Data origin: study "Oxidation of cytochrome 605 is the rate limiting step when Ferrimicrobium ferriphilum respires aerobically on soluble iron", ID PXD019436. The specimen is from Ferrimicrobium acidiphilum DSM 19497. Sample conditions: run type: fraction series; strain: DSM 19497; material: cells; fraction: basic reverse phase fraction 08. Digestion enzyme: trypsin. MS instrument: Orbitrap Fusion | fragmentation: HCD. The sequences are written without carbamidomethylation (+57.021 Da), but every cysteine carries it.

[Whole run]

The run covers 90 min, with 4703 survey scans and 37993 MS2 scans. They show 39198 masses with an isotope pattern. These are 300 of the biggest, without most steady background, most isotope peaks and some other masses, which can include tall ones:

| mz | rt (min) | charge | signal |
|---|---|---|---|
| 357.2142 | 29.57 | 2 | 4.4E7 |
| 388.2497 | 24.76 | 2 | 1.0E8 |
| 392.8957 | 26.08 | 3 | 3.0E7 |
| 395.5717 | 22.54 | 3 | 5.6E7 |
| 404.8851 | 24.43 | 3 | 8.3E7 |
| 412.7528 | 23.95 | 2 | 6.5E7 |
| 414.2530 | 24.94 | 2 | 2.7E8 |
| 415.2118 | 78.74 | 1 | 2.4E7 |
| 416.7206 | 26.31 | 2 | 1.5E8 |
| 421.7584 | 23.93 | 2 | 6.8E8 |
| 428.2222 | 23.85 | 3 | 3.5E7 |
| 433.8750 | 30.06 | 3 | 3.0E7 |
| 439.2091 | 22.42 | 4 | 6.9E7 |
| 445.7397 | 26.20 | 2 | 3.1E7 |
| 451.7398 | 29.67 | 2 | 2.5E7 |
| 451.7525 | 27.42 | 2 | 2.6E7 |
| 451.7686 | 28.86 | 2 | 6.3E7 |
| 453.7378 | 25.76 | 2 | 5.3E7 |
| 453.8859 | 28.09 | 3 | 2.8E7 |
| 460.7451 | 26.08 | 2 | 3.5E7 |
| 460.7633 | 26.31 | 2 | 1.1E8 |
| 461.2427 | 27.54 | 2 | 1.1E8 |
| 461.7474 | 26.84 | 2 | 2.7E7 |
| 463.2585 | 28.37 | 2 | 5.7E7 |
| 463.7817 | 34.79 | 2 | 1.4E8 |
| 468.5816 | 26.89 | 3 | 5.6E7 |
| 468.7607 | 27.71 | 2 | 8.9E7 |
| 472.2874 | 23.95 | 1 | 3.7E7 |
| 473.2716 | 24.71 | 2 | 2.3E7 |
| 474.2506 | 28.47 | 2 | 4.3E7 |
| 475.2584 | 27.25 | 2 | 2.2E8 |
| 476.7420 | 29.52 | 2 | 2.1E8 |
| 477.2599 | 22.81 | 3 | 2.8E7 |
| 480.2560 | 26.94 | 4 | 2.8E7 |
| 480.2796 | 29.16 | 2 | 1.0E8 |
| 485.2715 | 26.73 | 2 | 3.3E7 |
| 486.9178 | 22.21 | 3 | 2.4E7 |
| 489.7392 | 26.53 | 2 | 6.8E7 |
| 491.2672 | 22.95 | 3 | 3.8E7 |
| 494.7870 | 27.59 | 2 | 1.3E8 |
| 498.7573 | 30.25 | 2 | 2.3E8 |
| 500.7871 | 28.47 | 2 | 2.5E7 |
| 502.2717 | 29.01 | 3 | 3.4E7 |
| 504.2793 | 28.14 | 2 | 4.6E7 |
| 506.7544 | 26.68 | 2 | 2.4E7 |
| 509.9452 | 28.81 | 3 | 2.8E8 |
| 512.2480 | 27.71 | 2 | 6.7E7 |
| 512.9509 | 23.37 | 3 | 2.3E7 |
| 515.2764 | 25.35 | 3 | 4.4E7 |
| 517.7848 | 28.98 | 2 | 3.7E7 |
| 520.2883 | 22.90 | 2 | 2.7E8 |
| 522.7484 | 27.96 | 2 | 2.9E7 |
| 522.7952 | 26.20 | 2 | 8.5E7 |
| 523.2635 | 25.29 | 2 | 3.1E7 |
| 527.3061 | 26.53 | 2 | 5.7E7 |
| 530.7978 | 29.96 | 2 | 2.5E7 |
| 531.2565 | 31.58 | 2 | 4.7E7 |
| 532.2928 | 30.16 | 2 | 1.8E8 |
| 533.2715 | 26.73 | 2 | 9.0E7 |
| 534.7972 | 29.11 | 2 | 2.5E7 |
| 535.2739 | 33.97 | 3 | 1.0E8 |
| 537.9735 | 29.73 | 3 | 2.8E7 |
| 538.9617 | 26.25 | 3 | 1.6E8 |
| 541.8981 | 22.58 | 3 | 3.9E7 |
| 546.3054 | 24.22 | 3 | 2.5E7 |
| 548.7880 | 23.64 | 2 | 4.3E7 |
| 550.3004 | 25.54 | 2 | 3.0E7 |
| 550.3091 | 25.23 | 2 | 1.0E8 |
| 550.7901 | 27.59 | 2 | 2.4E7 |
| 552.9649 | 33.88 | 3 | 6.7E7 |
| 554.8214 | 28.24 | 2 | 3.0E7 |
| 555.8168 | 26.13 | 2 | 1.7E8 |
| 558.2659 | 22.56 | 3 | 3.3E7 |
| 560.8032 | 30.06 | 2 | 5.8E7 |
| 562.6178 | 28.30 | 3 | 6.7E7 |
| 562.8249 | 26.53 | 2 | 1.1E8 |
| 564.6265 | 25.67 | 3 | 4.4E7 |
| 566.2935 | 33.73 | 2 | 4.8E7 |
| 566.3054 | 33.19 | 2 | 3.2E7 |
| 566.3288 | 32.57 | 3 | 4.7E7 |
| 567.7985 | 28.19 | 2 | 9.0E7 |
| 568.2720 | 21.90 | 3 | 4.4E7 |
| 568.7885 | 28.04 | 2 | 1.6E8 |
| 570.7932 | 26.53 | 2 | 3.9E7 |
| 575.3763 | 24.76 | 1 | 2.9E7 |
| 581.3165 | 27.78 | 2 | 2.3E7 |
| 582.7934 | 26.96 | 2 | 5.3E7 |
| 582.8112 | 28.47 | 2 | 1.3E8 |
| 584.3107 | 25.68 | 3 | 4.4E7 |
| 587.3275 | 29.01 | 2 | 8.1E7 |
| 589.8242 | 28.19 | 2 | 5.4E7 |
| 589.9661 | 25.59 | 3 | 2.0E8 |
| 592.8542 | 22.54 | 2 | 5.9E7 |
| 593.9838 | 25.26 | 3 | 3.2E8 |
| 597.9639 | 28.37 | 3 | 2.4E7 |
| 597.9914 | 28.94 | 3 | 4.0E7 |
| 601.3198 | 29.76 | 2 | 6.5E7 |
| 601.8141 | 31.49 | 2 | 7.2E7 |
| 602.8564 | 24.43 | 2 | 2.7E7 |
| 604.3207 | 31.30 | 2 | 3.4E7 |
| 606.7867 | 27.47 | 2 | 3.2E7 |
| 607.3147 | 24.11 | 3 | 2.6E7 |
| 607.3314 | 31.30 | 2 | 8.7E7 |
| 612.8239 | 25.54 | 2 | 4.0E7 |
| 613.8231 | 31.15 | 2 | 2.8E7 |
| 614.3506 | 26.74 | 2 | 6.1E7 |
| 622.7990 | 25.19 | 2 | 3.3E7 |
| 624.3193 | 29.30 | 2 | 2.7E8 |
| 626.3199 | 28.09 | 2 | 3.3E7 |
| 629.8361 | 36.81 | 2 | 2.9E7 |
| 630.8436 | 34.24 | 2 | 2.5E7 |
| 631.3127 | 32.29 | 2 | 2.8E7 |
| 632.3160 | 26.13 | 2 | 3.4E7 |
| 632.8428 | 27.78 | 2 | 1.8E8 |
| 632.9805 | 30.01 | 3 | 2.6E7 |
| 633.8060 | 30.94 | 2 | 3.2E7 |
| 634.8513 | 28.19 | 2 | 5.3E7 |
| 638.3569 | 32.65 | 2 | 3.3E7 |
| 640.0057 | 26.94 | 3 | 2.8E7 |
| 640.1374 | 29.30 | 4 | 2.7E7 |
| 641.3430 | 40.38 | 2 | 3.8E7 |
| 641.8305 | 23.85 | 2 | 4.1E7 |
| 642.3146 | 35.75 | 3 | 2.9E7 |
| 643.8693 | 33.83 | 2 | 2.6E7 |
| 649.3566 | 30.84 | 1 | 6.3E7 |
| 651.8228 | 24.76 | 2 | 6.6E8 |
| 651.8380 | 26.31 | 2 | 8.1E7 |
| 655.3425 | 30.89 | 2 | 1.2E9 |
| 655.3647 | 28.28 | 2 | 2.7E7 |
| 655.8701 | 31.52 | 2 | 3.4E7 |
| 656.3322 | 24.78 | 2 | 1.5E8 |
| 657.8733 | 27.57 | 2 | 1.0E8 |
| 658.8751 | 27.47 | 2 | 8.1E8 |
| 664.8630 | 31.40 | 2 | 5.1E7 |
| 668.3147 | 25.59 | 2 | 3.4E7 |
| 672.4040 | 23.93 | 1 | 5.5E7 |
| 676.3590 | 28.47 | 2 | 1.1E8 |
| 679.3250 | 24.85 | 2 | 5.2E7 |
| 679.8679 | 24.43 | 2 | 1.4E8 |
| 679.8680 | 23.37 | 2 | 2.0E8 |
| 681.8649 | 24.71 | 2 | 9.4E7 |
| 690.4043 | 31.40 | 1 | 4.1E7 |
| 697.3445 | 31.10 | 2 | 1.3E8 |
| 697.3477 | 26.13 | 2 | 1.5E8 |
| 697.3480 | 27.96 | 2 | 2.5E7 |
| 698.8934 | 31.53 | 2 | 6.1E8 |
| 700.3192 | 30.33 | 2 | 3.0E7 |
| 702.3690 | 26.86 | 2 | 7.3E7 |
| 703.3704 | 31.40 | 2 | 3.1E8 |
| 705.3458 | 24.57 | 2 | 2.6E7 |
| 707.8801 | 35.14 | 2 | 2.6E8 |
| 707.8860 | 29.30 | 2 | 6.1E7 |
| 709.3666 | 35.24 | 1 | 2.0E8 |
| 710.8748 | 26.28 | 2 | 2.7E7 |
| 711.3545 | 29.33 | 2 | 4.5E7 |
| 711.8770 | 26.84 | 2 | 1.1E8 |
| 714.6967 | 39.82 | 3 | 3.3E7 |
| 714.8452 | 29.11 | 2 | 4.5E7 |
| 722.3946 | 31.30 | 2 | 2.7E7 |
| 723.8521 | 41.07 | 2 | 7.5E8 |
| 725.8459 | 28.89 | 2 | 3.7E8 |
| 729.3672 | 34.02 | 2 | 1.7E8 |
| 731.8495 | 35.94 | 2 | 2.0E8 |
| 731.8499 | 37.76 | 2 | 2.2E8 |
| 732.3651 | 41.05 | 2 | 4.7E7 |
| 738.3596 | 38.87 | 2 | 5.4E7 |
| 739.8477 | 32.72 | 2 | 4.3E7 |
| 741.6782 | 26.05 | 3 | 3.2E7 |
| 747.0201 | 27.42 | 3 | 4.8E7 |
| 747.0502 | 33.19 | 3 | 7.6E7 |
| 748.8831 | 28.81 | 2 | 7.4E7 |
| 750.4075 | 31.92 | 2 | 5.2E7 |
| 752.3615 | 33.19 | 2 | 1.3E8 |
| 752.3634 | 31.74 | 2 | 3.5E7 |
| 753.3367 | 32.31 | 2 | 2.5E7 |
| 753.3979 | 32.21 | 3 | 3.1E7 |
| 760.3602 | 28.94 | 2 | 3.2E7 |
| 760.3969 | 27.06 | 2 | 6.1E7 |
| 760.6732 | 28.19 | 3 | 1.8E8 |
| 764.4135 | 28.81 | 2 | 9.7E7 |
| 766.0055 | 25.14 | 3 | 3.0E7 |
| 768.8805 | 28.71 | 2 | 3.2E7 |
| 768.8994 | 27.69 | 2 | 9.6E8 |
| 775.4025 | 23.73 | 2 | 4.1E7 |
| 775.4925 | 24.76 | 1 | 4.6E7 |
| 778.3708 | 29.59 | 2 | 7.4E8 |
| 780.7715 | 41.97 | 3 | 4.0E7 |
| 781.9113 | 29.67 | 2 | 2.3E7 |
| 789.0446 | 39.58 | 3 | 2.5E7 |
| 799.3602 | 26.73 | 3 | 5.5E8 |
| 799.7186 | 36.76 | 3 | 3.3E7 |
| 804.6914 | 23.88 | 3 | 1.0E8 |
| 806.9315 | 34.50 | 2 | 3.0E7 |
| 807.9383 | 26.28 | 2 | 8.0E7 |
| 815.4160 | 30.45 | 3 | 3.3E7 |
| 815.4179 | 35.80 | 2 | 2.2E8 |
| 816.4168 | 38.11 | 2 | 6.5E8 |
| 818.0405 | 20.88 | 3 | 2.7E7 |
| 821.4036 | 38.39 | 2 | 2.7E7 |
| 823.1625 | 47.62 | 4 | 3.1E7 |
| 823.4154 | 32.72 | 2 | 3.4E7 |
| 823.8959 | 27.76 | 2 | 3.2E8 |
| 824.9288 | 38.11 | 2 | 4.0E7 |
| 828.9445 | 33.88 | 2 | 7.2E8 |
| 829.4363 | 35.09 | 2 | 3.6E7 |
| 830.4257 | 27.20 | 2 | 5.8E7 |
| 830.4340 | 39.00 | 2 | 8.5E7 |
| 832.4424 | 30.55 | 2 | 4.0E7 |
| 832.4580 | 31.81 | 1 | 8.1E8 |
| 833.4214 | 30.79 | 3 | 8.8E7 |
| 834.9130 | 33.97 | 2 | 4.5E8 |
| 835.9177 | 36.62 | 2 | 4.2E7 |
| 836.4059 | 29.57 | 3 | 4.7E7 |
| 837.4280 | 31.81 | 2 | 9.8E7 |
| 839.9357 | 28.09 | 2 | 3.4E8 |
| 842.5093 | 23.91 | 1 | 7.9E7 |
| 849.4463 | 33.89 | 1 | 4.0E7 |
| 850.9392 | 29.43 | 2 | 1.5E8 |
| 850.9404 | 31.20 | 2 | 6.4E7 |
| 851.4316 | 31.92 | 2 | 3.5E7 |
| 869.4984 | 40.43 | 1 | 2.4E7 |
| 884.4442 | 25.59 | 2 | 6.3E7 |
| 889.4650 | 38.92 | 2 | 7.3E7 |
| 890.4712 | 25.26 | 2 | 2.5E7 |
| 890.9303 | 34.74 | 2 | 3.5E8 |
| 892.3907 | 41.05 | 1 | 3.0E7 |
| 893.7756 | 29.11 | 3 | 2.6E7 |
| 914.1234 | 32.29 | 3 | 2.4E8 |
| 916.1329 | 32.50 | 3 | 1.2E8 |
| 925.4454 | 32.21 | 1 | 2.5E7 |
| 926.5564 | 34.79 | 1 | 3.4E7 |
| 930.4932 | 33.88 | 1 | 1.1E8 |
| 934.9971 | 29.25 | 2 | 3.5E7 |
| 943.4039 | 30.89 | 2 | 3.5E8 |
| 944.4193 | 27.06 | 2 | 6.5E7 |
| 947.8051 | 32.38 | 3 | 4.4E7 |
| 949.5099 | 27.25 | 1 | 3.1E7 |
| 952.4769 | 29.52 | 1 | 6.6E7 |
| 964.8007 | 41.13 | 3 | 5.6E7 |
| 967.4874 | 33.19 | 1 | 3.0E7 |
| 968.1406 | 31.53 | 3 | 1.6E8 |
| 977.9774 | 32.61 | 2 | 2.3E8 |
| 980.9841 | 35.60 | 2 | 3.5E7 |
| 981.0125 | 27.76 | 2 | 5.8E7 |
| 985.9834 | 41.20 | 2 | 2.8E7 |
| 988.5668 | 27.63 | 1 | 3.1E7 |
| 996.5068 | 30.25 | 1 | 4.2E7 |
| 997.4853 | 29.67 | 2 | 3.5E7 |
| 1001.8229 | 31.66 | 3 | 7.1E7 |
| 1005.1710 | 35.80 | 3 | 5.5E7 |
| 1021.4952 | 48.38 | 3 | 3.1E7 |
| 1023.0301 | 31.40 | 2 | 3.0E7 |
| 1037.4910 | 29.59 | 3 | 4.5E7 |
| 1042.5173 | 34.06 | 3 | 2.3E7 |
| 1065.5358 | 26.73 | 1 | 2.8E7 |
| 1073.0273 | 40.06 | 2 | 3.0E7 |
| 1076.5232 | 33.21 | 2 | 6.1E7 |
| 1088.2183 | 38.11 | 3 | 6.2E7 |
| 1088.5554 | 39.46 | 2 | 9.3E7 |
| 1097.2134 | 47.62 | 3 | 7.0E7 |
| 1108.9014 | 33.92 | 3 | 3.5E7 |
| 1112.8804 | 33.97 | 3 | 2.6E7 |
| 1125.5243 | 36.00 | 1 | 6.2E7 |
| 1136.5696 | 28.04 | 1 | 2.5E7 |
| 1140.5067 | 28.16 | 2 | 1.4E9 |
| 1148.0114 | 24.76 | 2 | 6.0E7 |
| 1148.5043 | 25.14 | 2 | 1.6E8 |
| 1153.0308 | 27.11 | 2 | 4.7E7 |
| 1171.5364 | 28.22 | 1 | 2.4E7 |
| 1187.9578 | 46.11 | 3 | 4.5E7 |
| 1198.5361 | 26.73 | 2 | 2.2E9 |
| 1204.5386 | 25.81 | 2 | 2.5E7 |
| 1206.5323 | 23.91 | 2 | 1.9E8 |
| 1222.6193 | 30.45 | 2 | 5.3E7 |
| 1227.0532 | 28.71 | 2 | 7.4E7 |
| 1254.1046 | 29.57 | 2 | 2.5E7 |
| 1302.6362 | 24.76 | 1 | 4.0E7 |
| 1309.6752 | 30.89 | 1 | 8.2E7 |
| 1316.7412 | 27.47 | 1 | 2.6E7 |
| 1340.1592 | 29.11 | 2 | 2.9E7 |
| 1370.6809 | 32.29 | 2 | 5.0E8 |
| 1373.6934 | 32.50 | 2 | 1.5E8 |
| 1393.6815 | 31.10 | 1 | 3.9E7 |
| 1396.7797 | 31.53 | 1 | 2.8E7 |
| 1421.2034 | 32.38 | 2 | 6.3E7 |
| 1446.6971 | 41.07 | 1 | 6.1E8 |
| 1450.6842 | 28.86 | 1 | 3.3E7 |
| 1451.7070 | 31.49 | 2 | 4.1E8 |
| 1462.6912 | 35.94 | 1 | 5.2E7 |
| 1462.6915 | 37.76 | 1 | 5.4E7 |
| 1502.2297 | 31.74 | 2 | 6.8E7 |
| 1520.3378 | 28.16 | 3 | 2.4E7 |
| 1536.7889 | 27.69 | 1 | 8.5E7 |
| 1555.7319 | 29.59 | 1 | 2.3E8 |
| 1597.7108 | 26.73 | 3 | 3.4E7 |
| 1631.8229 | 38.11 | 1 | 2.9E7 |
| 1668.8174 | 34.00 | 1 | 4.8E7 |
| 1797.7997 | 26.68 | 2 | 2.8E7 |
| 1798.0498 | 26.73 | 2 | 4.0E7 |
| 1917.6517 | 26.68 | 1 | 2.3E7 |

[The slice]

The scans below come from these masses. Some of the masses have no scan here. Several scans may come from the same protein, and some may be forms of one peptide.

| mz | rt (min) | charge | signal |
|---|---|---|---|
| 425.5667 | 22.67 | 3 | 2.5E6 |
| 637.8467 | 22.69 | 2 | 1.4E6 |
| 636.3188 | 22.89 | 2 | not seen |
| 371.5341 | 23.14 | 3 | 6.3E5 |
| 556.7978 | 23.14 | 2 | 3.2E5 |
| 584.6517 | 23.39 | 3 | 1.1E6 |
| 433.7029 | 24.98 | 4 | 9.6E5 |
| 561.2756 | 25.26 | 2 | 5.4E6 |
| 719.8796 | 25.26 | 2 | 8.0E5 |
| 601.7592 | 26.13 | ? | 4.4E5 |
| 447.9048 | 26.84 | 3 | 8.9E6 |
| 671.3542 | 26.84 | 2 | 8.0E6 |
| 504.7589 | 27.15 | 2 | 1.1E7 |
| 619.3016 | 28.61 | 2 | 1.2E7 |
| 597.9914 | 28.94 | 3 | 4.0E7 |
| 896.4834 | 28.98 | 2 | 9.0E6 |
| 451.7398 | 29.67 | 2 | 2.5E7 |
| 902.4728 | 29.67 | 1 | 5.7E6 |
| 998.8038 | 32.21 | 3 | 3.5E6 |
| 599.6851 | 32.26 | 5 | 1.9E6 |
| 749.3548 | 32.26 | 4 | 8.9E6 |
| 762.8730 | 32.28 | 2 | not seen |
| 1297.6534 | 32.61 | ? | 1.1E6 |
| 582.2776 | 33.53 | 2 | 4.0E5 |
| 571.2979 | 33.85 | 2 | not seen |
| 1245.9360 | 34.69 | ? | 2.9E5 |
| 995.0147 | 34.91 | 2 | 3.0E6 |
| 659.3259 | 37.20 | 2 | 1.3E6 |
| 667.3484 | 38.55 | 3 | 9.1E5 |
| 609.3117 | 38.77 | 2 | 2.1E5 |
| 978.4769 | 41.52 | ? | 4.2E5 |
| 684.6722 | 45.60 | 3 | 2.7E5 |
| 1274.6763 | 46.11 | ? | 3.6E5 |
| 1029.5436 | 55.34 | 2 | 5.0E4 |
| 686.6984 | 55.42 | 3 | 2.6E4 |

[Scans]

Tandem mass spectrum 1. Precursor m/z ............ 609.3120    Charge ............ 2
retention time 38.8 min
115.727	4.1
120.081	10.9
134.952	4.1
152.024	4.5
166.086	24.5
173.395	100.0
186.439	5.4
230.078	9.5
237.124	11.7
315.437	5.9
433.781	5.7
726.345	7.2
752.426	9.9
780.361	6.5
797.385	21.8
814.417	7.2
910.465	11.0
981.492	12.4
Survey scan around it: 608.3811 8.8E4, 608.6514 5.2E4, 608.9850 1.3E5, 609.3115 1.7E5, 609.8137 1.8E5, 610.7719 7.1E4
Peak identities:
166.086 → y(1)
797.385 → b(8)
981.492 → b(10)
237.124 → y(2)
910.465 → b(9)
120.081 → imm F
230.078 → b(2)
726.345 → b(7)
780.361 → b(8)-NH3
Peptide candidates:
1. NDPITGQAIAAF (99%)
Protein: Acetate--CoA ligase (acsA2, A0A0D8FRT3)

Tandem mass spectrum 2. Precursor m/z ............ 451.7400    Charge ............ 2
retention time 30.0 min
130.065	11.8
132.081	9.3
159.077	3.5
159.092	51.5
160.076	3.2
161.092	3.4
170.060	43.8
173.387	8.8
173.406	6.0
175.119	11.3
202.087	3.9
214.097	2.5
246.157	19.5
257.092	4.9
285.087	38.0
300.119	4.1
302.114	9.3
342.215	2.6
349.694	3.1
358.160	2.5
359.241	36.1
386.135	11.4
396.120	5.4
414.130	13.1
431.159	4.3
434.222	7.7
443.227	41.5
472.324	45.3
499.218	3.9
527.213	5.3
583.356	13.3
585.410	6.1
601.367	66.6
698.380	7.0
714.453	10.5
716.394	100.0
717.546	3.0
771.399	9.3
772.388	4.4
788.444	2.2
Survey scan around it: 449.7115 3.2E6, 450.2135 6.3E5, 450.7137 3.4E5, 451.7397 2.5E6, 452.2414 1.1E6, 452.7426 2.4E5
Peak identities:
716.394 → y(6)
601.367 → y(5)
159.092 → imm W
472.324 → y(4)
443.227 → precursor-NH3++
359.241 → y(3)
246.157 → y(2)
583.356 → y(5)-H2O
175.119 → y(1)
302.114 → b(2)
698.380 → y(6)-H2O
431.159 → b(3)
349.694 → y(6)-H2O++
342.215 → y(3)-NH3
358.160 → internal-DEL
Peptide candidates:
1. WDELLAR (99%)
Protein: Pyruvate dehydrogenase E1 component (aceE, A0A0D8FY29)

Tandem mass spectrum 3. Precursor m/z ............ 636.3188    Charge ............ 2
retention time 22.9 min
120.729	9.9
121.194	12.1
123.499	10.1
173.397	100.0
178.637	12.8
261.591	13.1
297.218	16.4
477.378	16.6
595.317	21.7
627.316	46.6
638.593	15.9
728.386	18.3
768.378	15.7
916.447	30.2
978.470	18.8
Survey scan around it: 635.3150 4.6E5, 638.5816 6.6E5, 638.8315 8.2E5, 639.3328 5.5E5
Peak identities:
627.316 → y(5)
916.447 → y(8)
Peptide candidates:
1. QQVSTTM[+15.9949]VFSK (60%)
Protein: Pyruvate dehydrogenase E1 component (aceE, A0A0D8FY29), if the peptide is right

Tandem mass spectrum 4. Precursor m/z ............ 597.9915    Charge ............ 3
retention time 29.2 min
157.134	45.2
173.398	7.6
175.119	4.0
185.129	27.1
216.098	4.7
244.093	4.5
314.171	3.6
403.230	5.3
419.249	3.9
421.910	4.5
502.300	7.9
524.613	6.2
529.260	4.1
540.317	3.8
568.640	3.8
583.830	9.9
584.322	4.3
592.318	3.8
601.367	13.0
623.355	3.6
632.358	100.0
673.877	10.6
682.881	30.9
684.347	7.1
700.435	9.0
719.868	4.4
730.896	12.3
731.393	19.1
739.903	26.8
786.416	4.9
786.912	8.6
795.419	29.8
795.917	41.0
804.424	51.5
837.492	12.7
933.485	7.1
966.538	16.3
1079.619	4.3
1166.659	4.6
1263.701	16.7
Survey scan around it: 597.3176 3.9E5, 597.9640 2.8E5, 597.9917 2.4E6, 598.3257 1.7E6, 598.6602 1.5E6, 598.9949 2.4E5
Peak identities:
632.358 → y(11)++
804.424 → y(14)++
157.134 → a(2)
795.917 → y(14)-NH3++
682.881 → y(12)++
795.419 → y(14)-H2O++
185.129 → b(2)
739.903 → y(13)++
731.393 → y(13)-NH3++
1263.701 → y(11)
966.538 → y(8)
601.367 → y(5)
837.492 → y(7)
730.896 → y(13)-H2O++
673.877 → y(12)-H2O++
583.830 → y(10)++
700.435 → y(6)
502.300 → y(4)
403.230 → y(3)
216.098 → internal-NT
1166.659 → y(10)
244.093 → internal-EN
1079.619 → y(9)
529.260 → b(5)
175.119 → y(1)
419.249 → y(7)++
592.318 → precursor-NH3+++
540.317 → y(9)++
623.355 → y(11)-H2O++
314.171 → b(3)
Peptide candidates:
1. ALENTPSIEHVVVVER (99%)
Protein: Acetate--CoA ligase (acsA2, A0A0D8FRT3)

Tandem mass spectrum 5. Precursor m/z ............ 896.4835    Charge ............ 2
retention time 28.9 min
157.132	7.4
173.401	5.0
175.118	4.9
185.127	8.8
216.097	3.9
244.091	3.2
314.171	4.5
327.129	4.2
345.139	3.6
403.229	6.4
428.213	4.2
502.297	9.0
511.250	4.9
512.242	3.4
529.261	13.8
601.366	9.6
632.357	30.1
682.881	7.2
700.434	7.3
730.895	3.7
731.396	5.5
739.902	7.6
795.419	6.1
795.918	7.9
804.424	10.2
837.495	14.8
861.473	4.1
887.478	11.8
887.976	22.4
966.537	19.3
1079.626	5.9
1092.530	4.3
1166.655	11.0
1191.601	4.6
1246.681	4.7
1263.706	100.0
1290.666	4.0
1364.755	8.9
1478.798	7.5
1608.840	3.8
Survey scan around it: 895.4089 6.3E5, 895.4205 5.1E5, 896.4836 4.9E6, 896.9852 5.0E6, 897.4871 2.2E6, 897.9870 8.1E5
Same neutral mass as scan 4, at another charge and at about the same time. Recurring here: that scan's y(8), y(9), y(10), y(11), y(11)++, y(12)++, y(13)++ and y(14)++.
Peak identities:
1263.706 → y(11)
632.357 → y(11)++
887.976 → precursor-NH3++
966.537 → y(8)
837.495 → y(7)
529.261 → b(5)
887.478 → precursor-H2O++
1166.655 → y(10)
804.424 → y(14)++
601.366 → y(5)
502.297 → y(4)
1364.755 → y(12)
185.127 → b(2)
795.918 → y(14)-NH3++
739.902 → y(13)++
1478.798 → y(13)
157.132 → a(2)
700.434 → y(6)
682.881 → y(12)++
403.229 → y(3)
795.419 → y(14)-H2O++
1079.626 → y(9)
731.396 → y(13)-NH3++
511.250 → b(5)-H2O
175.118 → y(1)
1246.681 → y(11)-NH3
1191.601 → b(11)
314.171 → b(3)
1092.530 → b(10)
428.213 → b(4)
327.129 → internal-ENT-H2O
1290.666 → b(12)
216.097 → internal-NT
730.895 → y(13)-H2O++
345.139 → internal-ENT
244.091 → internal-EN
Peptide candidates:
1. ALENTPSIEHVVVVER (99%)
Protein: Acetate--CoA ligase (acsA2, A0A0D8FRT3)

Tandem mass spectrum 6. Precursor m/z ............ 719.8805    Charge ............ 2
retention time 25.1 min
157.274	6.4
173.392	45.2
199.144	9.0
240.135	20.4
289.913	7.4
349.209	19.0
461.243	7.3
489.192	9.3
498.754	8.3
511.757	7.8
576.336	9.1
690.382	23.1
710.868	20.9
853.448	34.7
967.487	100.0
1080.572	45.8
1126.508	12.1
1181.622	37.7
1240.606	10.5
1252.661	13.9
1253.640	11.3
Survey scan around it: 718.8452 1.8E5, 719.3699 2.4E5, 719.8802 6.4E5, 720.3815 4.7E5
Peak identities:
967.487 → y(8)
1080.572 → y(9)
1181.622 → y(10)
853.448 → y(7)
690.382 → y(6)
240.135 → b(3)-H2O
349.209 → y(3)
1252.661 → y(11)
576.336 → y(5)
Peptide candidates:
1. VSATLNYNQVTTK (99%)
Protein: Flagellar M-ring protein (fliF, A0A0D8FWE5)

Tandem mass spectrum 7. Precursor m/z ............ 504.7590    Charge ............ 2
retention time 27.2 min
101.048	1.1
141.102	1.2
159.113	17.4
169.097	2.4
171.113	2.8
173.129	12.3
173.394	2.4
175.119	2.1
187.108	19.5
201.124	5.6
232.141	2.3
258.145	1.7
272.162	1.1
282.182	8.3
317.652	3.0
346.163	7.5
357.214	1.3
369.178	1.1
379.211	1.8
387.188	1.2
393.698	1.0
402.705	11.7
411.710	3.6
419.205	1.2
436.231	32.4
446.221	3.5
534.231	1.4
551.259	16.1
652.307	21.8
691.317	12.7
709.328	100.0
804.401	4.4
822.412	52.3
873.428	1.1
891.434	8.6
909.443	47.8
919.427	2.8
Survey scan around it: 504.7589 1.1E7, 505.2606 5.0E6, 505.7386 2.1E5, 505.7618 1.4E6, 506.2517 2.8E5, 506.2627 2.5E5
Peak identities:
709.328 → y(7)
822.412 → y(8)
909.443 → y(9)
436.231 → y(4)
652.307 → y(6)
187.108 → b(2)
159.113 → a(2)
551.259 → y(5)
691.317 → y(7)-H2O
173.129 → internal-SL-CO
402.705 → y(8)-H2O++
891.434 → y(9)-H2O
282.182 → b(3)-H2O
346.163 → y(7)-H2O++
201.124 → internal-SL
804.401 → y(8)-H2O
411.710 → y(8)++
446.221 → y(9)-H2O++
317.652 → y(6)-H2O++
171.113 → internal-LG
169.097 → b(2)-H2O
232.141 → y(2)
175.119 → y(1)
379.211 → y(3)
258.145 → internal-SLG
534.231 → y(5)-NH3
357.214 → b(4)
387.188 → internal-LGTD
419.205 → y(4)-NH3
272.162 → internal-LGT
Peptide candidates:
1. VSLGTDGFGR (99%)
Protein: Pyruvate dehydrogenase E1 component (aceE, A0A0D8FY29)

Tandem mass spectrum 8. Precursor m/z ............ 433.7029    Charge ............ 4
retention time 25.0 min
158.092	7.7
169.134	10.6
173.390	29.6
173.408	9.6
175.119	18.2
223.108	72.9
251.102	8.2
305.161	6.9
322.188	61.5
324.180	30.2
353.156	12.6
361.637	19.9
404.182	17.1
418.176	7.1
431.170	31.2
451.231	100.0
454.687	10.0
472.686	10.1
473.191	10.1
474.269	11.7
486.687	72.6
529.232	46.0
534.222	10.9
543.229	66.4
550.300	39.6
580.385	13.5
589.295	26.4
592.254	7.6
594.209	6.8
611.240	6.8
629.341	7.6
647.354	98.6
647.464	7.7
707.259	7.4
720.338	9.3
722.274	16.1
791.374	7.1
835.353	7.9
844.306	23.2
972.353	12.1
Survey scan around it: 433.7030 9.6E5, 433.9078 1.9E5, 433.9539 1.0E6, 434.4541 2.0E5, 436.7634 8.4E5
Peak identities:
451.231 → y(3)
647.354 → y(5)
223.108 → a(2)
486.687 → b(8)++
543.229 → b(9)++
322.188 → y(2)
550.300 → y(4)
324.180 → y(5)++
844.306 → b(7)
175.119 → y(1)
534.222 → b(9)-H2O++
251.102 → b(2)
158.092 → y(1)-NH3
629.341 → y(5)-H2O
305.161 → y(2)-NH3
Peptide candidates:
1. SYDM[+15.9949]GHHQLPVEFR (99%)
Protein: Acyl-homoserine lactone acylase QuiP (quiP, A0A0D8FX35)

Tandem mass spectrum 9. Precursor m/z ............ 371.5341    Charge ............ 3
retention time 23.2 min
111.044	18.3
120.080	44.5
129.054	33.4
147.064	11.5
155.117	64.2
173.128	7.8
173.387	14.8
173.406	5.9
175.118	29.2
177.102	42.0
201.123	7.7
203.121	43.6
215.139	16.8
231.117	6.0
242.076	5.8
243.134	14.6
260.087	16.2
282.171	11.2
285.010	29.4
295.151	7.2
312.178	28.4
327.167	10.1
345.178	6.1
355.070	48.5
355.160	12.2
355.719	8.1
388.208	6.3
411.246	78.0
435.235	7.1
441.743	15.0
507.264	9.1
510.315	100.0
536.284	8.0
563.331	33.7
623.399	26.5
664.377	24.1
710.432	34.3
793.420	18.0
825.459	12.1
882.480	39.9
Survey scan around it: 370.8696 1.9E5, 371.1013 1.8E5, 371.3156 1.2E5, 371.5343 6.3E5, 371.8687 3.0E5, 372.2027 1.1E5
Peak identities:
510.315 → y(4)
411.246 → y(3)
203.121 → a(2)
882.480 → y(8)
710.432 → y(6)
175.118 → y(1)
312.178 → y(2)
623.399 → y(5)
260.087 → internal-GDS
441.743 → y(8)++
825.459 → y(7)
507.264 → y(9)++
355.719 → y(6)++
173.128 → internal-SL-CO
201.123 → internal-SL
295.151 → y(2)-NH3
231.117 → b(2)
242.076 → internal-GDS-H2O
Peptide candidates:
1. VMGDSLVVHR (99%)
Protein: Dihydrolipoamide acetyltransferase component of pyruvate dehydrogenase complex (sucB, A0A0D8FY22)

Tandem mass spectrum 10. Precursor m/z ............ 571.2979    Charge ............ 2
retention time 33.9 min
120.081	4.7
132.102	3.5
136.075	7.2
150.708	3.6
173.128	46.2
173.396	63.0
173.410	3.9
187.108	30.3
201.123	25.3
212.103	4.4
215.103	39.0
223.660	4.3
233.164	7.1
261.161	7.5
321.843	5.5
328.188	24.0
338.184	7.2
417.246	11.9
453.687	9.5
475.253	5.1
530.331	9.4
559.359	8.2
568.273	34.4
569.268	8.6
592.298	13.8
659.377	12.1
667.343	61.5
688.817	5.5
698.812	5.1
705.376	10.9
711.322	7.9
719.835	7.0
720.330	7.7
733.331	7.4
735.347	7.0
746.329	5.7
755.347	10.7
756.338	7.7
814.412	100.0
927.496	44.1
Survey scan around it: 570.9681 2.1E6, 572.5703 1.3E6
Peak identities:
814.412 → y(6)
667.343 → y(5)
173.128 → internal-VT-CO
927.496 → y(7)
215.103 → b(2)
568.273 → y(4)
187.108 → a(2)
201.123 → internal-VT
328.188 → b(3)
261.161 → internal-IF
136.075 → imm Y
338.184 → y(2)
233.164 → internal-IF-CO
475.253 → b(4)
120.081 → imm F
Peptide candidates:
1. DVIFVTEYR (99%)
Protein: Large ribosomal subunit protein uL10 (rplJ, A0A0D8FWM3)

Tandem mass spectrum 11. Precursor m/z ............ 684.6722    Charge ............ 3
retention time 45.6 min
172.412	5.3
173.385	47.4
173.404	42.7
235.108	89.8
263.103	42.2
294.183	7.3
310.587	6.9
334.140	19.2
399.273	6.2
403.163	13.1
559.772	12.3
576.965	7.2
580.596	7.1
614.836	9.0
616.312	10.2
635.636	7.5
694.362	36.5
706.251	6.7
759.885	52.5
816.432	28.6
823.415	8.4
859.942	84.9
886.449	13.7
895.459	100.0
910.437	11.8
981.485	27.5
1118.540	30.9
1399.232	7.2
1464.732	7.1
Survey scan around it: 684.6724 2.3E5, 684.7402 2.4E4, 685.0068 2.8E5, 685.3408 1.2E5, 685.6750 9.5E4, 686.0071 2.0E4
Peak identities:
895.459 → y(16)++
235.108 → a(2)
859.942 → y(15)++
759.885 → y(13)++
263.103 → b(2)
694.362 → y(12)++
1118.540 → y(9)
816.432 → y(14)++
981.485 → y(8)
334.140 → b(3)
886.449 → y(16)-H2O++
403.163 → b(4)-H2O
559.772 → y(9)++
910.437 → y(7)
616.312 → y(10)++
823.415 → y(6)
294.183 → y(2)
Peptide candidates:
1. DFASLMGVLHASNWTQFK (99%)
Protein: Acyl-homoserine lactone acylase QuiP (quiP, A0A0D8FX35)

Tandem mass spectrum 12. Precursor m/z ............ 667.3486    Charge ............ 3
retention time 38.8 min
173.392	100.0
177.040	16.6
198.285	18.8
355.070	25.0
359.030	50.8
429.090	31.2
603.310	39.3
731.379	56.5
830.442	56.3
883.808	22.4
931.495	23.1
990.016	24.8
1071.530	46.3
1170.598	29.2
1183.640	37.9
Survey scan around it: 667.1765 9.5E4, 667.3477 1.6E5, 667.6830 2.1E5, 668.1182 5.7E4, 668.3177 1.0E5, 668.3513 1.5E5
Peak identities:
731.379 → y(6)
830.442 → y(7)
1071.530 → b(11)
603.310 → y(5)
1170.598 → b(12)
Peptide candidates:
1. LGDVTTLANADVVQEIADR (60%)
Protein: Acetate--CoA ligase (acsA2, A0A0D8FRT3), if the peptide is right

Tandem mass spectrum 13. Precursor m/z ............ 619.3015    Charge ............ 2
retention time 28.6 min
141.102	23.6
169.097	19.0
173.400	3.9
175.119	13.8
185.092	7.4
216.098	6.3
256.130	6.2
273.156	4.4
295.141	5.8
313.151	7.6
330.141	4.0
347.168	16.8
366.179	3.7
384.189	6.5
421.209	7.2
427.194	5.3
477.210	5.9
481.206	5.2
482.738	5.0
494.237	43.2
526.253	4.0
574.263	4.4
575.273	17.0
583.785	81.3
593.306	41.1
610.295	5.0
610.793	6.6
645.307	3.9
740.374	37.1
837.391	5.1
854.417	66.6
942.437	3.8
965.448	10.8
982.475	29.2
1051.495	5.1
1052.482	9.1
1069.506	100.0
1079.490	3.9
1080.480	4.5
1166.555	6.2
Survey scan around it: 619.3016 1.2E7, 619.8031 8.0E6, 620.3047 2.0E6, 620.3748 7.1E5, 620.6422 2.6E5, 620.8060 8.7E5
Peak identities:
1069.506 → y(9)
583.785 → y(10)++
854.417 → y(7)
494.237 → y(4)
593.306 → y(5)
740.374 → y(6)
982.475 → y(8)
141.102 → a(2)
169.097 → b(2)
575.273 → y(10)-NH3++
347.168 → y(3)
175.119 → y(1)
965.448 → y(8)-NH3
1052.482 → y(9)-NH3
313.151 → internal-PSQ
185.092 → internal-PS
610.793 → precursor-NH3++
384.189 → b(4)
216.098 → internal-SQ
256.130 → b(3)
1166.555 → y(10)
477.210 → y(4)-NH3
295.141 → internal-PSQ-H2O
427.194 → internal-PSQN
481.206 → b(5)-NH3
837.391 → y(7)-NH3
1051.495 → y(9)-H2O
610.295 → precursor-H2O++
482.738 → y(8)-H2O++
574.263 → internal-PSQNF
330.141 → y(3)-NH3
526.253 → y(9)-H2O++
645.307 → b(6)
366.179 → b(4)-H2O
Peptide candidates:
1. APSQNFVFGDR (99%)
Protein: Acyl-homoserine lactone acylase QuiP (quiP, A0A0D8FX35)

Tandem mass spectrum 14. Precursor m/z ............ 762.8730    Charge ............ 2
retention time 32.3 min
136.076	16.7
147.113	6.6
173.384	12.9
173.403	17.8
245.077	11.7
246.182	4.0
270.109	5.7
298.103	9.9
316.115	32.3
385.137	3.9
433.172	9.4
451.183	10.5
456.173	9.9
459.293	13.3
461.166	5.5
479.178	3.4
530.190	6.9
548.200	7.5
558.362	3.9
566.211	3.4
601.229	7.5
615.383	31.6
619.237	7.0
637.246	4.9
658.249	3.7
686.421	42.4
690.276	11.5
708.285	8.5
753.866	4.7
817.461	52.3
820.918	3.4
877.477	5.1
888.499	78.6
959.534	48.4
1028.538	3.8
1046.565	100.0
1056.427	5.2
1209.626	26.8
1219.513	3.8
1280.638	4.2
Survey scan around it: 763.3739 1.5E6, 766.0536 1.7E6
Peak identities:
1046.565 → y(11)
888.499 → y(9)
817.461 → y(8)
959.534 → y(10)
686.421 → y(7)
316.115 → b(3)
615.383 → y(6)
1209.626 → y(12)
136.076 → imm Y
459.293 → y(4)
245.077 → b(2)
690.276 → b(7)-H2O
451.183 → a(4)
298.103 → b(3)-H2O
708.285 → b(7)
548.200 → b(5)-H2O
619.237 → b(6)-H2O
147.113 → y(1)
461.166 → b(4)-H2O
637.246 → b(6)
753.866 → precursor-H2O++
246.182 → y(2)
558.362 → y(5)
479.178 → b(4)
566.211 → b(5)
Peptide candidates:
1. EDAYSAAMAGVNVVK (99%)
Protein: Leucine/isoleucine/valine transporter permease subunit (FEAC_28870, A0A0D8FR04)

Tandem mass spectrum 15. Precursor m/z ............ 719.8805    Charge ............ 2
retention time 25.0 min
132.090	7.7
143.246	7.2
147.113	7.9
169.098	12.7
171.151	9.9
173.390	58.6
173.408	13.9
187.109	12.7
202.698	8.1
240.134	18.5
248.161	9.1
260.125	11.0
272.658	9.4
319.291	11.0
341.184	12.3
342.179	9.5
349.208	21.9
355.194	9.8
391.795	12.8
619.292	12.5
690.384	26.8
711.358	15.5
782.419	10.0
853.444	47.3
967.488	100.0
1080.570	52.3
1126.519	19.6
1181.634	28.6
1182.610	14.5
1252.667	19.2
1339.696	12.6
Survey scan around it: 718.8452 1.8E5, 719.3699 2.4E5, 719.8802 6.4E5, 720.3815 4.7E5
Same precursor as scan 6 and at about the same time. Shared peaks include that scan's y(3), y(6), y(7), y(8), y(9), y(10) and y(11).
Peak identities:
967.488 → y(8)
1080.570 → y(9)
853.444 → y(7)
1181.634 → y(10)
690.384 → y(6)
349.208 → y(3)
1252.667 → y(11)
240.134 → b(3)-H2O
711.358 → precursor-NH3++
169.098 → b(2)-H2O
187.109 → b(2)
1339.696 → y(12)
341.184 → b(4)-H2O
260.125 → internal-SAT
342.179 → internal-NQV
248.161 → y(2)
147.113 → y(1)
Peptide candidates:
1. VSATLNYNQVTTK (99%)
Protein: Flagellar M-ring protein (fliF, A0A0D8FWE5)

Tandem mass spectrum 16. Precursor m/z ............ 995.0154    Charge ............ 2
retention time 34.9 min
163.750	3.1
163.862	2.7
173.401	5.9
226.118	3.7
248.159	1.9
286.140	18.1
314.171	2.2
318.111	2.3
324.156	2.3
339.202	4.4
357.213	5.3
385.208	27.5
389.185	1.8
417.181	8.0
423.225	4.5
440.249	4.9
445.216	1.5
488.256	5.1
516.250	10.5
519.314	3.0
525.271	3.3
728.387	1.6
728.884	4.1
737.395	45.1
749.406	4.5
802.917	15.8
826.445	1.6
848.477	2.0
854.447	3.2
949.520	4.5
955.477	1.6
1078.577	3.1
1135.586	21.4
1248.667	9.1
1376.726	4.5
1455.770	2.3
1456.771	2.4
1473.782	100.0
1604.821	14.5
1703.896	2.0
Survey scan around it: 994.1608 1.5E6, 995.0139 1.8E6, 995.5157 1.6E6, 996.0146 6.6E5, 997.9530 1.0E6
Peak identities:
1473.782 → y(14)
737.395 → y(14)++
385.208 → b(4)
1135.586 → y(11)
286.140 → b(3)
802.917 → y(15)++
1604.821 → y(15)
516.250 → b(5)
1248.667 → y(12)
357.213 → a(4)
488.256 → a(5)
949.520 → y(9)
749.406 → y(7)
1376.726 → y(13)
339.202 → internal-PQL
728.884 → y(14)-NH3++
226.118 → internal-PQ
525.271 → internal-PQLGE
854.447 → b(8)
519.314 → y(5)
1456.771 → y(14)-H2O isotope
1455.770 → y(14)-H2O
314.171 → internal-DVV
848.477 → y(8)
1703.896 → y(16)
248.159 → y(2)
826.445 → a(8)
728.387 → y(14)-H2O++
Peptide candidates:
1. ADVVMPQLGETVTEGTITK (99%)
Protein: Dihydrolipoamide acetyltransferase component of pyruvate dehydrogenase complex (sucB, A0A0D8FY22)

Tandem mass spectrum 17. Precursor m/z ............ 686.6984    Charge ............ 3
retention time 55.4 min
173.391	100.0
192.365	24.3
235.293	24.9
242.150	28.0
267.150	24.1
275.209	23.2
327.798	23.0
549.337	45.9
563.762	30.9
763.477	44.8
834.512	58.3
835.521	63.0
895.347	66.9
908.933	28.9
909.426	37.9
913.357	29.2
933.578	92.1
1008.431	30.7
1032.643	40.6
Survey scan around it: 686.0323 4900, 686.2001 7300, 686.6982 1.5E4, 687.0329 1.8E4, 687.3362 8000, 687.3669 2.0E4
Peak identities:
933.578 → y(9)
895.347 → b(8)-H2O
834.512 → y(8)
549.337 → y(5)
763.477 → y(7)
1032.643 → y(10)
1008.431 → b(9)-H2O
913.357 → b(8)
267.150 → a(2)
Peptide candidates:
1. FFETDEGSIVVATLFALAK (90%)
Protein: Pyruvate dehydrogenase E1 component (aceE, A0A0D8FY29)

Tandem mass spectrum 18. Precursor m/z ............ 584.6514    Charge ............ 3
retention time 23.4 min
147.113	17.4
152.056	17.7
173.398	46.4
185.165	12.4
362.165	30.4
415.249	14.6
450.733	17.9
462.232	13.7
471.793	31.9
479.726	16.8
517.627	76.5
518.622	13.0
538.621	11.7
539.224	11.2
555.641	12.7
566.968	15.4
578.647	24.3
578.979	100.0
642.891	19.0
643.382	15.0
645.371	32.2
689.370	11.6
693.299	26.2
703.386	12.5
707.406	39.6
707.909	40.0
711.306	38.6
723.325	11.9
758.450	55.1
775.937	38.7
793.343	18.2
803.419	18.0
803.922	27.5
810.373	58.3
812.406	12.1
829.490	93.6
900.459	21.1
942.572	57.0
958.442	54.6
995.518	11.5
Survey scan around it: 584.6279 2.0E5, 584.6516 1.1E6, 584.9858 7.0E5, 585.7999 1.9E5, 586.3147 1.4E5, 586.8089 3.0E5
Peak identities:
578.979 → precursor-NH3+++
829.490 → y(7)
517.627 → y(14)+++
810.373 → b(8)
942.572 → y(8)
758.450 → y(6)
707.909 → y(13)++ isotope
707.406 → y(13)++
775.937 → y(14)++
711.306 → b(7)
645.371 → y(5)
471.793 → y(8)++
803.922 → b(15)++ isotope
693.299 → b(7)-H2O
578.647 → precursor-H2O+++
642.891 → y(12)++
793.343 → b(8)-NH3
803.419 → b(15)++
147.113 → y(1)
415.249 → y(7)++
462.232 → b(9)++
555.641 → y(15)+++
689.370 → b(13)++
539.224 → b(5)
Peptide candidates:
1. SNHEATAVLAINRVEK (99%)
Protein: 1,4-dihydroxy-2-naphthoyl-CoA synthase (menB2, A0A0D8FPT0)

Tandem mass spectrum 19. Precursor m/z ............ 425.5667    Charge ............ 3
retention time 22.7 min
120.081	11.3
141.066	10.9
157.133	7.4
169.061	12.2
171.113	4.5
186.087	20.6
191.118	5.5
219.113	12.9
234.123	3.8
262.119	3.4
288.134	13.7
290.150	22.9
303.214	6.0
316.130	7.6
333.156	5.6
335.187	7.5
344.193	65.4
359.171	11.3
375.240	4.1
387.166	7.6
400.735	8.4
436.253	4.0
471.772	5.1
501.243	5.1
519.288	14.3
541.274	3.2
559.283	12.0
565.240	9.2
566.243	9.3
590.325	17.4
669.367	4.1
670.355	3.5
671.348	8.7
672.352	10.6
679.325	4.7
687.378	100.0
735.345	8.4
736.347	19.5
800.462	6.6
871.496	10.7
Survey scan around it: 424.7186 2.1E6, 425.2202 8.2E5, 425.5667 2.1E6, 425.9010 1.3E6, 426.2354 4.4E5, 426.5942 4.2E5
Peak identities:
687.378 → y(6)
344.193 → y(6)++
290.150 → internal-FAA
186.087 → b(2)
590.325 → y(5)
519.288 → y(4)
219.113 → internal-FA
169.061 → b(2)-NH3
120.081 → imm F
871.496 → y(8)
400.735 → y(7)++
316.130 → b(3)-NH3
387.166 → b(4)-NH3
335.187 → y(6)-H2O++
800.462 → y(7)
303.214 → y(2)
333.156 → b(3)
191.118 → internal-FA-CO
471.772 → y(9)++
669.367 → y(6)-H2O
436.253 → y(8)++
234.123 → internal-NF-CO
670.355 → y(6)-NH3
262.119 → internal-NF
541.274 → internal-PATDR
Peptide candidates:
1. ANFAALPATDRK (99%)
Protein: Acyl-homoserine lactone acylase QuiP (quiP, A0A0D8FX35)

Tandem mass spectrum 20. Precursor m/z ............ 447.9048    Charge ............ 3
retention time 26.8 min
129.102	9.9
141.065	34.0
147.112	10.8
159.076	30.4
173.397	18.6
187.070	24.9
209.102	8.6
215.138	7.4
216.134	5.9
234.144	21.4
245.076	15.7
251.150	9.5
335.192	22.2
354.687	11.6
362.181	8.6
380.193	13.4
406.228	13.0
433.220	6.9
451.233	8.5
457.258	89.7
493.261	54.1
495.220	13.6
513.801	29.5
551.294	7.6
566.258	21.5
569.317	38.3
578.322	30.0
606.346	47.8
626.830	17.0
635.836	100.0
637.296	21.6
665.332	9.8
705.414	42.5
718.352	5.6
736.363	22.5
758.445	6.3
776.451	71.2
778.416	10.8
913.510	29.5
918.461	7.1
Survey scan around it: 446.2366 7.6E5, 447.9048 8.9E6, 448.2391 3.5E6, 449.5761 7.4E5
Peak identities:
635.836 → y(12)++
457.258 → y(9)++
776.451 → y(8)
493.261 → y(5)
606.346 → y(6)
705.414 → y(7)
569.317 → y(11)-H2O++
159.076 → a(2)
578.322 → y(11)++
513.801 → y(10)++
913.510 → y(9)
187.070 → b(2)
736.363 → b(7)
335.192 → y(3)
637.296 → b(6)
566.258 → b(5)
234.144 → y(2)
626.830 → y(12)-H2O++
245.076 → internal-DE
495.220 → internal-DEIH
380.193 → internal-EIH
406.228 → y(4)
147.112 → y(1)
129.102 → y(1)-H2O
251.150 → internal-IH
209.102 → internal-HA
362.181 → internal-EIH-H2O
451.233 → internal-EIHA
918.461 → b(9)-H2O
758.445 → y(8)-H2O
216.134 → y(2)-H2O
718.352 → b(7)-H2O
Peptide candidates:
1. ADEIHAVLSATSK (99%)
Protein: Acyl-homoserine lactone acylase QuiP (quiP, A0A0D8FX35)

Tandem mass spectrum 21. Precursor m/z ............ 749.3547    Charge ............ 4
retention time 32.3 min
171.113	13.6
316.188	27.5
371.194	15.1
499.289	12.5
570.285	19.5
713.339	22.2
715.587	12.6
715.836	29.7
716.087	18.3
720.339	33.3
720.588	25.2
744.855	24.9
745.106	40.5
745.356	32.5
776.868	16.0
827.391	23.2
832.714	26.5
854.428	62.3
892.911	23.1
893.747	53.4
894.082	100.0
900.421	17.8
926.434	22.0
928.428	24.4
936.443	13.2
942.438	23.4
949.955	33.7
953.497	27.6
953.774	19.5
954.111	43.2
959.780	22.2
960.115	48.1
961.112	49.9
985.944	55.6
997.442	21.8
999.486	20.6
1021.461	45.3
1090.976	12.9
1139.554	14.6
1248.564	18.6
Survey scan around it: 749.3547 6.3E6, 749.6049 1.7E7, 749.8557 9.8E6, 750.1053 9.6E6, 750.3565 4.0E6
Peak identities:
894.082 → b(24)+++ isotope
854.428 → b(8)
985.944 → y(17)++
893.747 → b(24)+++
961.112 → y(26)+++
960.115 → b(26)+++ isotope
1021.461 → y(18)++
745.106 → precursor-NH3++++
949.955 → b(18)++
745.356 → precursor-NH3++++ isotope
953.497 → b(9)
316.188 → y(3)
832.714 → y(22)+++
744.855 → precursor-H2O++++
928.428 → y(16)++
827.391 → y(14)++
892.911 → y(15)++
713.339 → b(14)-NH3++
959.780 → b(26)+++
997.442 → y(8)
999.486 → b(19)++
570.285 → b(11)++
1248.564 → y(22)++
900.421 → b(17)++
776.868 → y(13)++
371.194 → b(4)
1139.554 → b(11)
171.113 → b(2)
499.289 → b(5)
Peptide candidates:
1. LGEAKPEEVADAMTHYGVVYEHHDPTV (99%)
Protein: Pyruvate dehydrogenase E1 component (aceE, A0A0D8FY29)

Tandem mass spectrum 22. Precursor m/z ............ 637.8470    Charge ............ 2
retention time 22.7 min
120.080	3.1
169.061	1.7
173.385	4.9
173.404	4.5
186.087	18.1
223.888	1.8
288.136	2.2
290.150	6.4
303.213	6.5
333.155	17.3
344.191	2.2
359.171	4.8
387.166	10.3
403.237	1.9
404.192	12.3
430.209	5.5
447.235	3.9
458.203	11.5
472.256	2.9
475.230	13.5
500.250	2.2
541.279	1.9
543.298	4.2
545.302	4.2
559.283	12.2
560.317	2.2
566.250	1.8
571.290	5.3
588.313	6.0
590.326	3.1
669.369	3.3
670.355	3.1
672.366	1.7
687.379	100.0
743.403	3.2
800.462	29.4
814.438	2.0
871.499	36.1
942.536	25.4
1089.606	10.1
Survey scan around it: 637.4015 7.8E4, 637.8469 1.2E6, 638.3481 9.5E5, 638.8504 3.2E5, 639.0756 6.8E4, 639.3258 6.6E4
The same neutral mass as scan 19, in a different charge state and at about the same time. The peaks in common include scan 19's b(2), b(3), y(2), y(5), y(6), y(6)++, y(7) and y(8).
Peak identities:
687.379 → y(6)
871.499 → y(8)
800.462 → y(7)
942.536 → y(9)
186.087 → b(2)
333.155 → b(3)
475.230 → b(5)
404.192 → b(4)
458.203 → b(5)-NH3
387.166 → b(4)-NH3
1089.606 → y(10)
303.213 → y(2)
290.150 → internal-FAA
588.313 → b(6)
571.290 → b(6)-NH3
545.302 → y(10)++
447.235 → a(5)
669.369 → y(6)-H2O
120.080 → imm F
590.326 → y(5)
670.355 → y(6)-NH3
560.317 → a(6)
344.191 → y(6)++
169.061 → b(2)-NH3
Peptide candidates:
1. ANFAALPATDRK (99%)
Protein: Acyl-homoserine lactone acylase QuiP (quiP, A0A0D8FX35)

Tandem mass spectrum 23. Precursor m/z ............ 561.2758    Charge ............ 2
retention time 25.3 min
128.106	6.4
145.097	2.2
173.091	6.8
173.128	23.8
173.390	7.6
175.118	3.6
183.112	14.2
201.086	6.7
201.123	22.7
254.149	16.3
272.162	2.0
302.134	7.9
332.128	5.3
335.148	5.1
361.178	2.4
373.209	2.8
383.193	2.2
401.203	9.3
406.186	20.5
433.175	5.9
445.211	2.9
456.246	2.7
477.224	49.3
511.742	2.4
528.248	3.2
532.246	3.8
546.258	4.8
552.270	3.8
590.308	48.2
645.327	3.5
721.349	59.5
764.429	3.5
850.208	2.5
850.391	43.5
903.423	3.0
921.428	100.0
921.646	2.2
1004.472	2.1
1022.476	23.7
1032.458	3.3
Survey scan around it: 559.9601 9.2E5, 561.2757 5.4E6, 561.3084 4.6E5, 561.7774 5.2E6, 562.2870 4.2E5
Peak identities:
921.428 → y(8)
721.349 → y(6)
477.224 → y(4)
590.308 → y(5)
850.391 → y(7)
173.128 → a(2)
1022.476 → y(9)
201.123 → b(2)
406.186 → y(3)
254.149 → b(3)-H2O
183.112 → b(2)-H2O
401.203 → b(4)
302.134 → internal-TAE
173.091 → internal-TA
201.086 → internal-AE
433.175 → internal-TAEM
332.128 → internal-AEM
335.148 → y(2)
552.270 → precursor-H2O++
532.246 → b(5)
175.118 → y(1)
645.327 → b(6)
903.423 → y(8)-H2O
445.211 → internal-AEML
373.209 → a(4)
361.178 → y(6)++
511.742 → y(9)++
383.193 → b(4)-H2O
145.097 → internal-TA-CO
1004.472 → y(9)-H2O
272.162 → b(3)
Peptide candidates:
1. VTAEMLAACR (99%)
Protein: Methionine aminopeptidase (map, A0A0D8FXP9)

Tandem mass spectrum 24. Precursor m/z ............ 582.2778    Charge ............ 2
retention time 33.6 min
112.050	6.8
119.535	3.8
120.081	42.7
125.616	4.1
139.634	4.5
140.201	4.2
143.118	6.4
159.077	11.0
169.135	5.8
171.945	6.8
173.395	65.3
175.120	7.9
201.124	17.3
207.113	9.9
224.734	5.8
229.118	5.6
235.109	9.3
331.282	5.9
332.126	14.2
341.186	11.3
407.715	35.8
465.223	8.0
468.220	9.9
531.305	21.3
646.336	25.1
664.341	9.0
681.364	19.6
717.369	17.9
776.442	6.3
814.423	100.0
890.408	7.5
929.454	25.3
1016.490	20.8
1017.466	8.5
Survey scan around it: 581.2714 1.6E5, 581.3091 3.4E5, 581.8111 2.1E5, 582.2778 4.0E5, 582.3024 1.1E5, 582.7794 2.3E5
Peak identities:
814.423 → y(7)
120.081 → imm F
407.715 → y(7)++
929.454 → y(8)
646.336 → y(5)
531.305 → y(4)
1016.490 → y(9)
717.369 → y(6)
332.126 → b(3)-H2O
207.113 → a(2)
235.109 → b(2)
465.223 → y(8)++
175.120 → y(1)
Peptide candidates:
1. FSDPAN[+0.9840]GLWR (99%)
Protein: Acetate--CoA ligase (acsA2, A0A0D8FRT3)

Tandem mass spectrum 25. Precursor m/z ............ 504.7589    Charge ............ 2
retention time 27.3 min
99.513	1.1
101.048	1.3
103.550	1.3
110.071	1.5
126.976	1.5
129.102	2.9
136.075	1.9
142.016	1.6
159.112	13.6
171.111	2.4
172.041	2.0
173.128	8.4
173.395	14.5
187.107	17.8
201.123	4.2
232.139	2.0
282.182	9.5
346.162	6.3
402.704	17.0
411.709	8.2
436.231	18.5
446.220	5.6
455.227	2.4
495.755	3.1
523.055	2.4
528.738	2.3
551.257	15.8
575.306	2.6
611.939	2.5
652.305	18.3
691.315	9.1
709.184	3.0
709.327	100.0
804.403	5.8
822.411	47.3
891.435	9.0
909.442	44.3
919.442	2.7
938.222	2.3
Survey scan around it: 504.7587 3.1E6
Same precursor as scan 7 and at about the same time. The peaks in common include scan 7's y(2), y(4), y(5), y(6), y(7), y(8), y(8)++ and y(9).
Peak identities:
709.327 → y(7)
822.411 → y(8)
909.442 → y(9)
436.231 → y(4)
652.305 → y(6)
187.107 → b(2)
402.704 → y(8)-H2O++
551.257 → y(5)
159.112 → a(2)
282.182 → b(3)-H2O
691.315 → y(7)-H2O
891.435 → y(9)-H2O
173.128 → internal-SL-CO
411.709 → y(8)++
346.162 → y(7)-H2O++
804.403 → y(8)-H2O
446.220 → y(9)-H2O++
201.123 → internal-SL
495.755 → precursor-H2O++
455.227 → y(9)++
171.111 → internal-LG
232.139 → y(2)
Peptide candidates:
1. VSLGTDGFGR (99%)
Protein: Pyruvate dehydrogenase E1 component (aceE, A0A0D8FY29)

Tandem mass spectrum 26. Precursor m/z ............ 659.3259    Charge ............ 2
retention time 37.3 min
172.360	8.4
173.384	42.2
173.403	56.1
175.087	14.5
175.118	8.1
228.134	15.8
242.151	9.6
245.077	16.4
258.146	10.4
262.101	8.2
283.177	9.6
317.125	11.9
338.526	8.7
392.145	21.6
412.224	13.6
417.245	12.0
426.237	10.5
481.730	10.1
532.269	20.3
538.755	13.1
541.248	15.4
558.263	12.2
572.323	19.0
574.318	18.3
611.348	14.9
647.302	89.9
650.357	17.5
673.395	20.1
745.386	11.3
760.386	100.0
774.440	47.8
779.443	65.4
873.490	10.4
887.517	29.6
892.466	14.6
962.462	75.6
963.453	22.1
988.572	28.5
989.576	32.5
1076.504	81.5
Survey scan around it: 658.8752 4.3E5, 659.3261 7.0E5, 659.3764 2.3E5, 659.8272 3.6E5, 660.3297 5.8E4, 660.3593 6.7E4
Peak identities:
760.386 → y(6)
647.302 → y(5)
1076.504 → y(8)
962.462 → y(7)
532.269 → y(4)
228.134 → internal-LN
541.248 → b(5)-NH3
538.755 → y(8)++
558.263 → b(5)
417.245 → y(3)
317.125 → internal-NW[+15.9949]
481.730 → y(7)++
242.151 → b(3)
175.118 → y(1)
Peptide candidates:
1. GALNW[+15.9949]LDDIER (90%)
Protein: Ubiquinone biosynthesis O-methyltransferase (ubiG2, A0A0D8FUY8)

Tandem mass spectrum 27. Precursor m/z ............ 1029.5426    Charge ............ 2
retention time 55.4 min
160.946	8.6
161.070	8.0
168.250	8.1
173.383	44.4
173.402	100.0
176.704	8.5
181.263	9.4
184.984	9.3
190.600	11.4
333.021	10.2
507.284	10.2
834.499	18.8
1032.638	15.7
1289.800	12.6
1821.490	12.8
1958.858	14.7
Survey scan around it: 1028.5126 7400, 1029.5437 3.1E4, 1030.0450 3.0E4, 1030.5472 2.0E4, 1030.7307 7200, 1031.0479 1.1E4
Peak identities:
834.499 → y(8)
1032.638 → y(10)
1289.800 → y(13)
Peptide candidates:
1. FFETDEGSIVVATLFALAK (60%)
Protein: Pyruvate dehydrogenase E1 component (aceE, A0A0D8FY29), if the peptide is right

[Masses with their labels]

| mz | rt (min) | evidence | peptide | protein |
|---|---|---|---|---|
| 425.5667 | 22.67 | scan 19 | ANFAALPATDRK | quiP |
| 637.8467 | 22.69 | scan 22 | ANFAALPATDRK | quiP |
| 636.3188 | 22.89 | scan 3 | QQVSTTM[+15.9949]VFSK (uncertain) | aceE, if the peptide is right |
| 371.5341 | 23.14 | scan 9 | VMGDSLVVHR | sucB |
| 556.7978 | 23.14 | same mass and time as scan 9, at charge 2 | VMGDSLVVHR | sucB |
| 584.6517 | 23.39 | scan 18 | SNHEATAVLAINRVEK | menB2 |
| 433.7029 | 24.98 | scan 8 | SYDM[+15.9949]GHHQLPVEFR | quiP |
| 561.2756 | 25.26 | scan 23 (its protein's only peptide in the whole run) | VTAEMLAACR | map (rests on one peptide) |
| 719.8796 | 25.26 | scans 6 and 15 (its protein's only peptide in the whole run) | VSATLNYNQVTTK | fliF (rests on one peptide) |
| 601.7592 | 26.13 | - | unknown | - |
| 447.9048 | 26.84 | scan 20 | ADEIHAVLSATSK | quiP |
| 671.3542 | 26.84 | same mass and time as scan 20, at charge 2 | ADEIHAVLSATSK | quiP |
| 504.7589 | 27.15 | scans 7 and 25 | VSLGTDGFGR | aceE |
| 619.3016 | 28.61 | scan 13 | APSQNFVFGDR | quiP |
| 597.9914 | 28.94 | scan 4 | ALENTPSIEHVVVVER | acsA2 |
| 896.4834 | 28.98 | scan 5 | ALENTPSIEHVVVVER | acsA2 |
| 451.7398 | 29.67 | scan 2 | WDELLAR | aceE |
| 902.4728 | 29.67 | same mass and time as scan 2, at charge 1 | WDELLAR | aceE |
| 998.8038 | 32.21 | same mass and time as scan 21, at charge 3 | LGEAKPEEVADAMTHYGVVYEHHDPTV | aceE |
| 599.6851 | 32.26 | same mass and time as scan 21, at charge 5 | LGEAKPEEVADAMTHYGVVYEHHDPTV | aceE |
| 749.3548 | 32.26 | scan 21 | LGEAKPEEVADAMTHYGVVYEHHDPTV | aceE |
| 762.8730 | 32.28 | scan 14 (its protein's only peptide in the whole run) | EDAYSAAMAGVNVVK | Leucine/isoleucine/valine transporter permease subunit (A0A0D8FR04) (rests on one peptide) |
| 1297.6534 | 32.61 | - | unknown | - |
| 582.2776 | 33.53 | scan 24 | FSDPAN[+0.9840]GLWR | acsA2 |
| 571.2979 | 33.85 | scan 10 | DVIFVTEYR | rplJ |
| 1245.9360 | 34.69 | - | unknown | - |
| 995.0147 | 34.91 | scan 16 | ADVVMPQLGETVTEGTITK | sucB |
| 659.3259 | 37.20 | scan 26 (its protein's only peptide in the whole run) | GALNW[+15.9949]LDDIER | ubiG2 (rests on one peptide) |
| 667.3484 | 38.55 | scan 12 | LGDVTTLANADVVQEIADR (uncertain) | acsA2, if the peptide is right |
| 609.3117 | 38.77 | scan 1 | NDPITGQAIAAF | acsA2 |
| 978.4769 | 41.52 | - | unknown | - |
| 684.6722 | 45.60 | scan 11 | DFASLMGVLHASNWTQFK | quiP |
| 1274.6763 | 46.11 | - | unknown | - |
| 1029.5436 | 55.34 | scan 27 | FFETDEGSIVVATLFALAK (uncertain) | aceE, if the peptide is right |
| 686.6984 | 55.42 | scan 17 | FFETDEGSIVVATLFALAK | aceE |

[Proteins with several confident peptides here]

- Scans 1, 4, 5 and 24: 3 peptides of Acetate--CoA ligase (acsA2, A0A0D8FRT3). These scans cover residues 208-223, 493-502 and 558-569 of its 659 residues. Scan 12 may belong here too.
- Scans 2, 7, 17, 21 and 25: 4 peptides of Pyruvate dehydrogenase E1 component (aceE, A0A0D8FY29). These scans cover residues 352-358, 899-908 and 918-963 of its 963 residues. Scans 3 and 27 may belong here too.
- Scans 8, 11, 13, 19, 20 and 22: 5 peptides of Acyl-homoserine lactone acylase QuiP (quiP, A0A0D8FX35). These scans cover residues 140-151, 165-178, 432-449, 457-467 and 548-560 of its 821 residues.
- Scans 9 and 16: 2 peptides of Dihydrolipoamide acetyltransferase component of pyruvate dehydrogenase complex (sucB, A0A0D8FY22). These scans cover residues 2-20 and 218-227 of its 372 residues.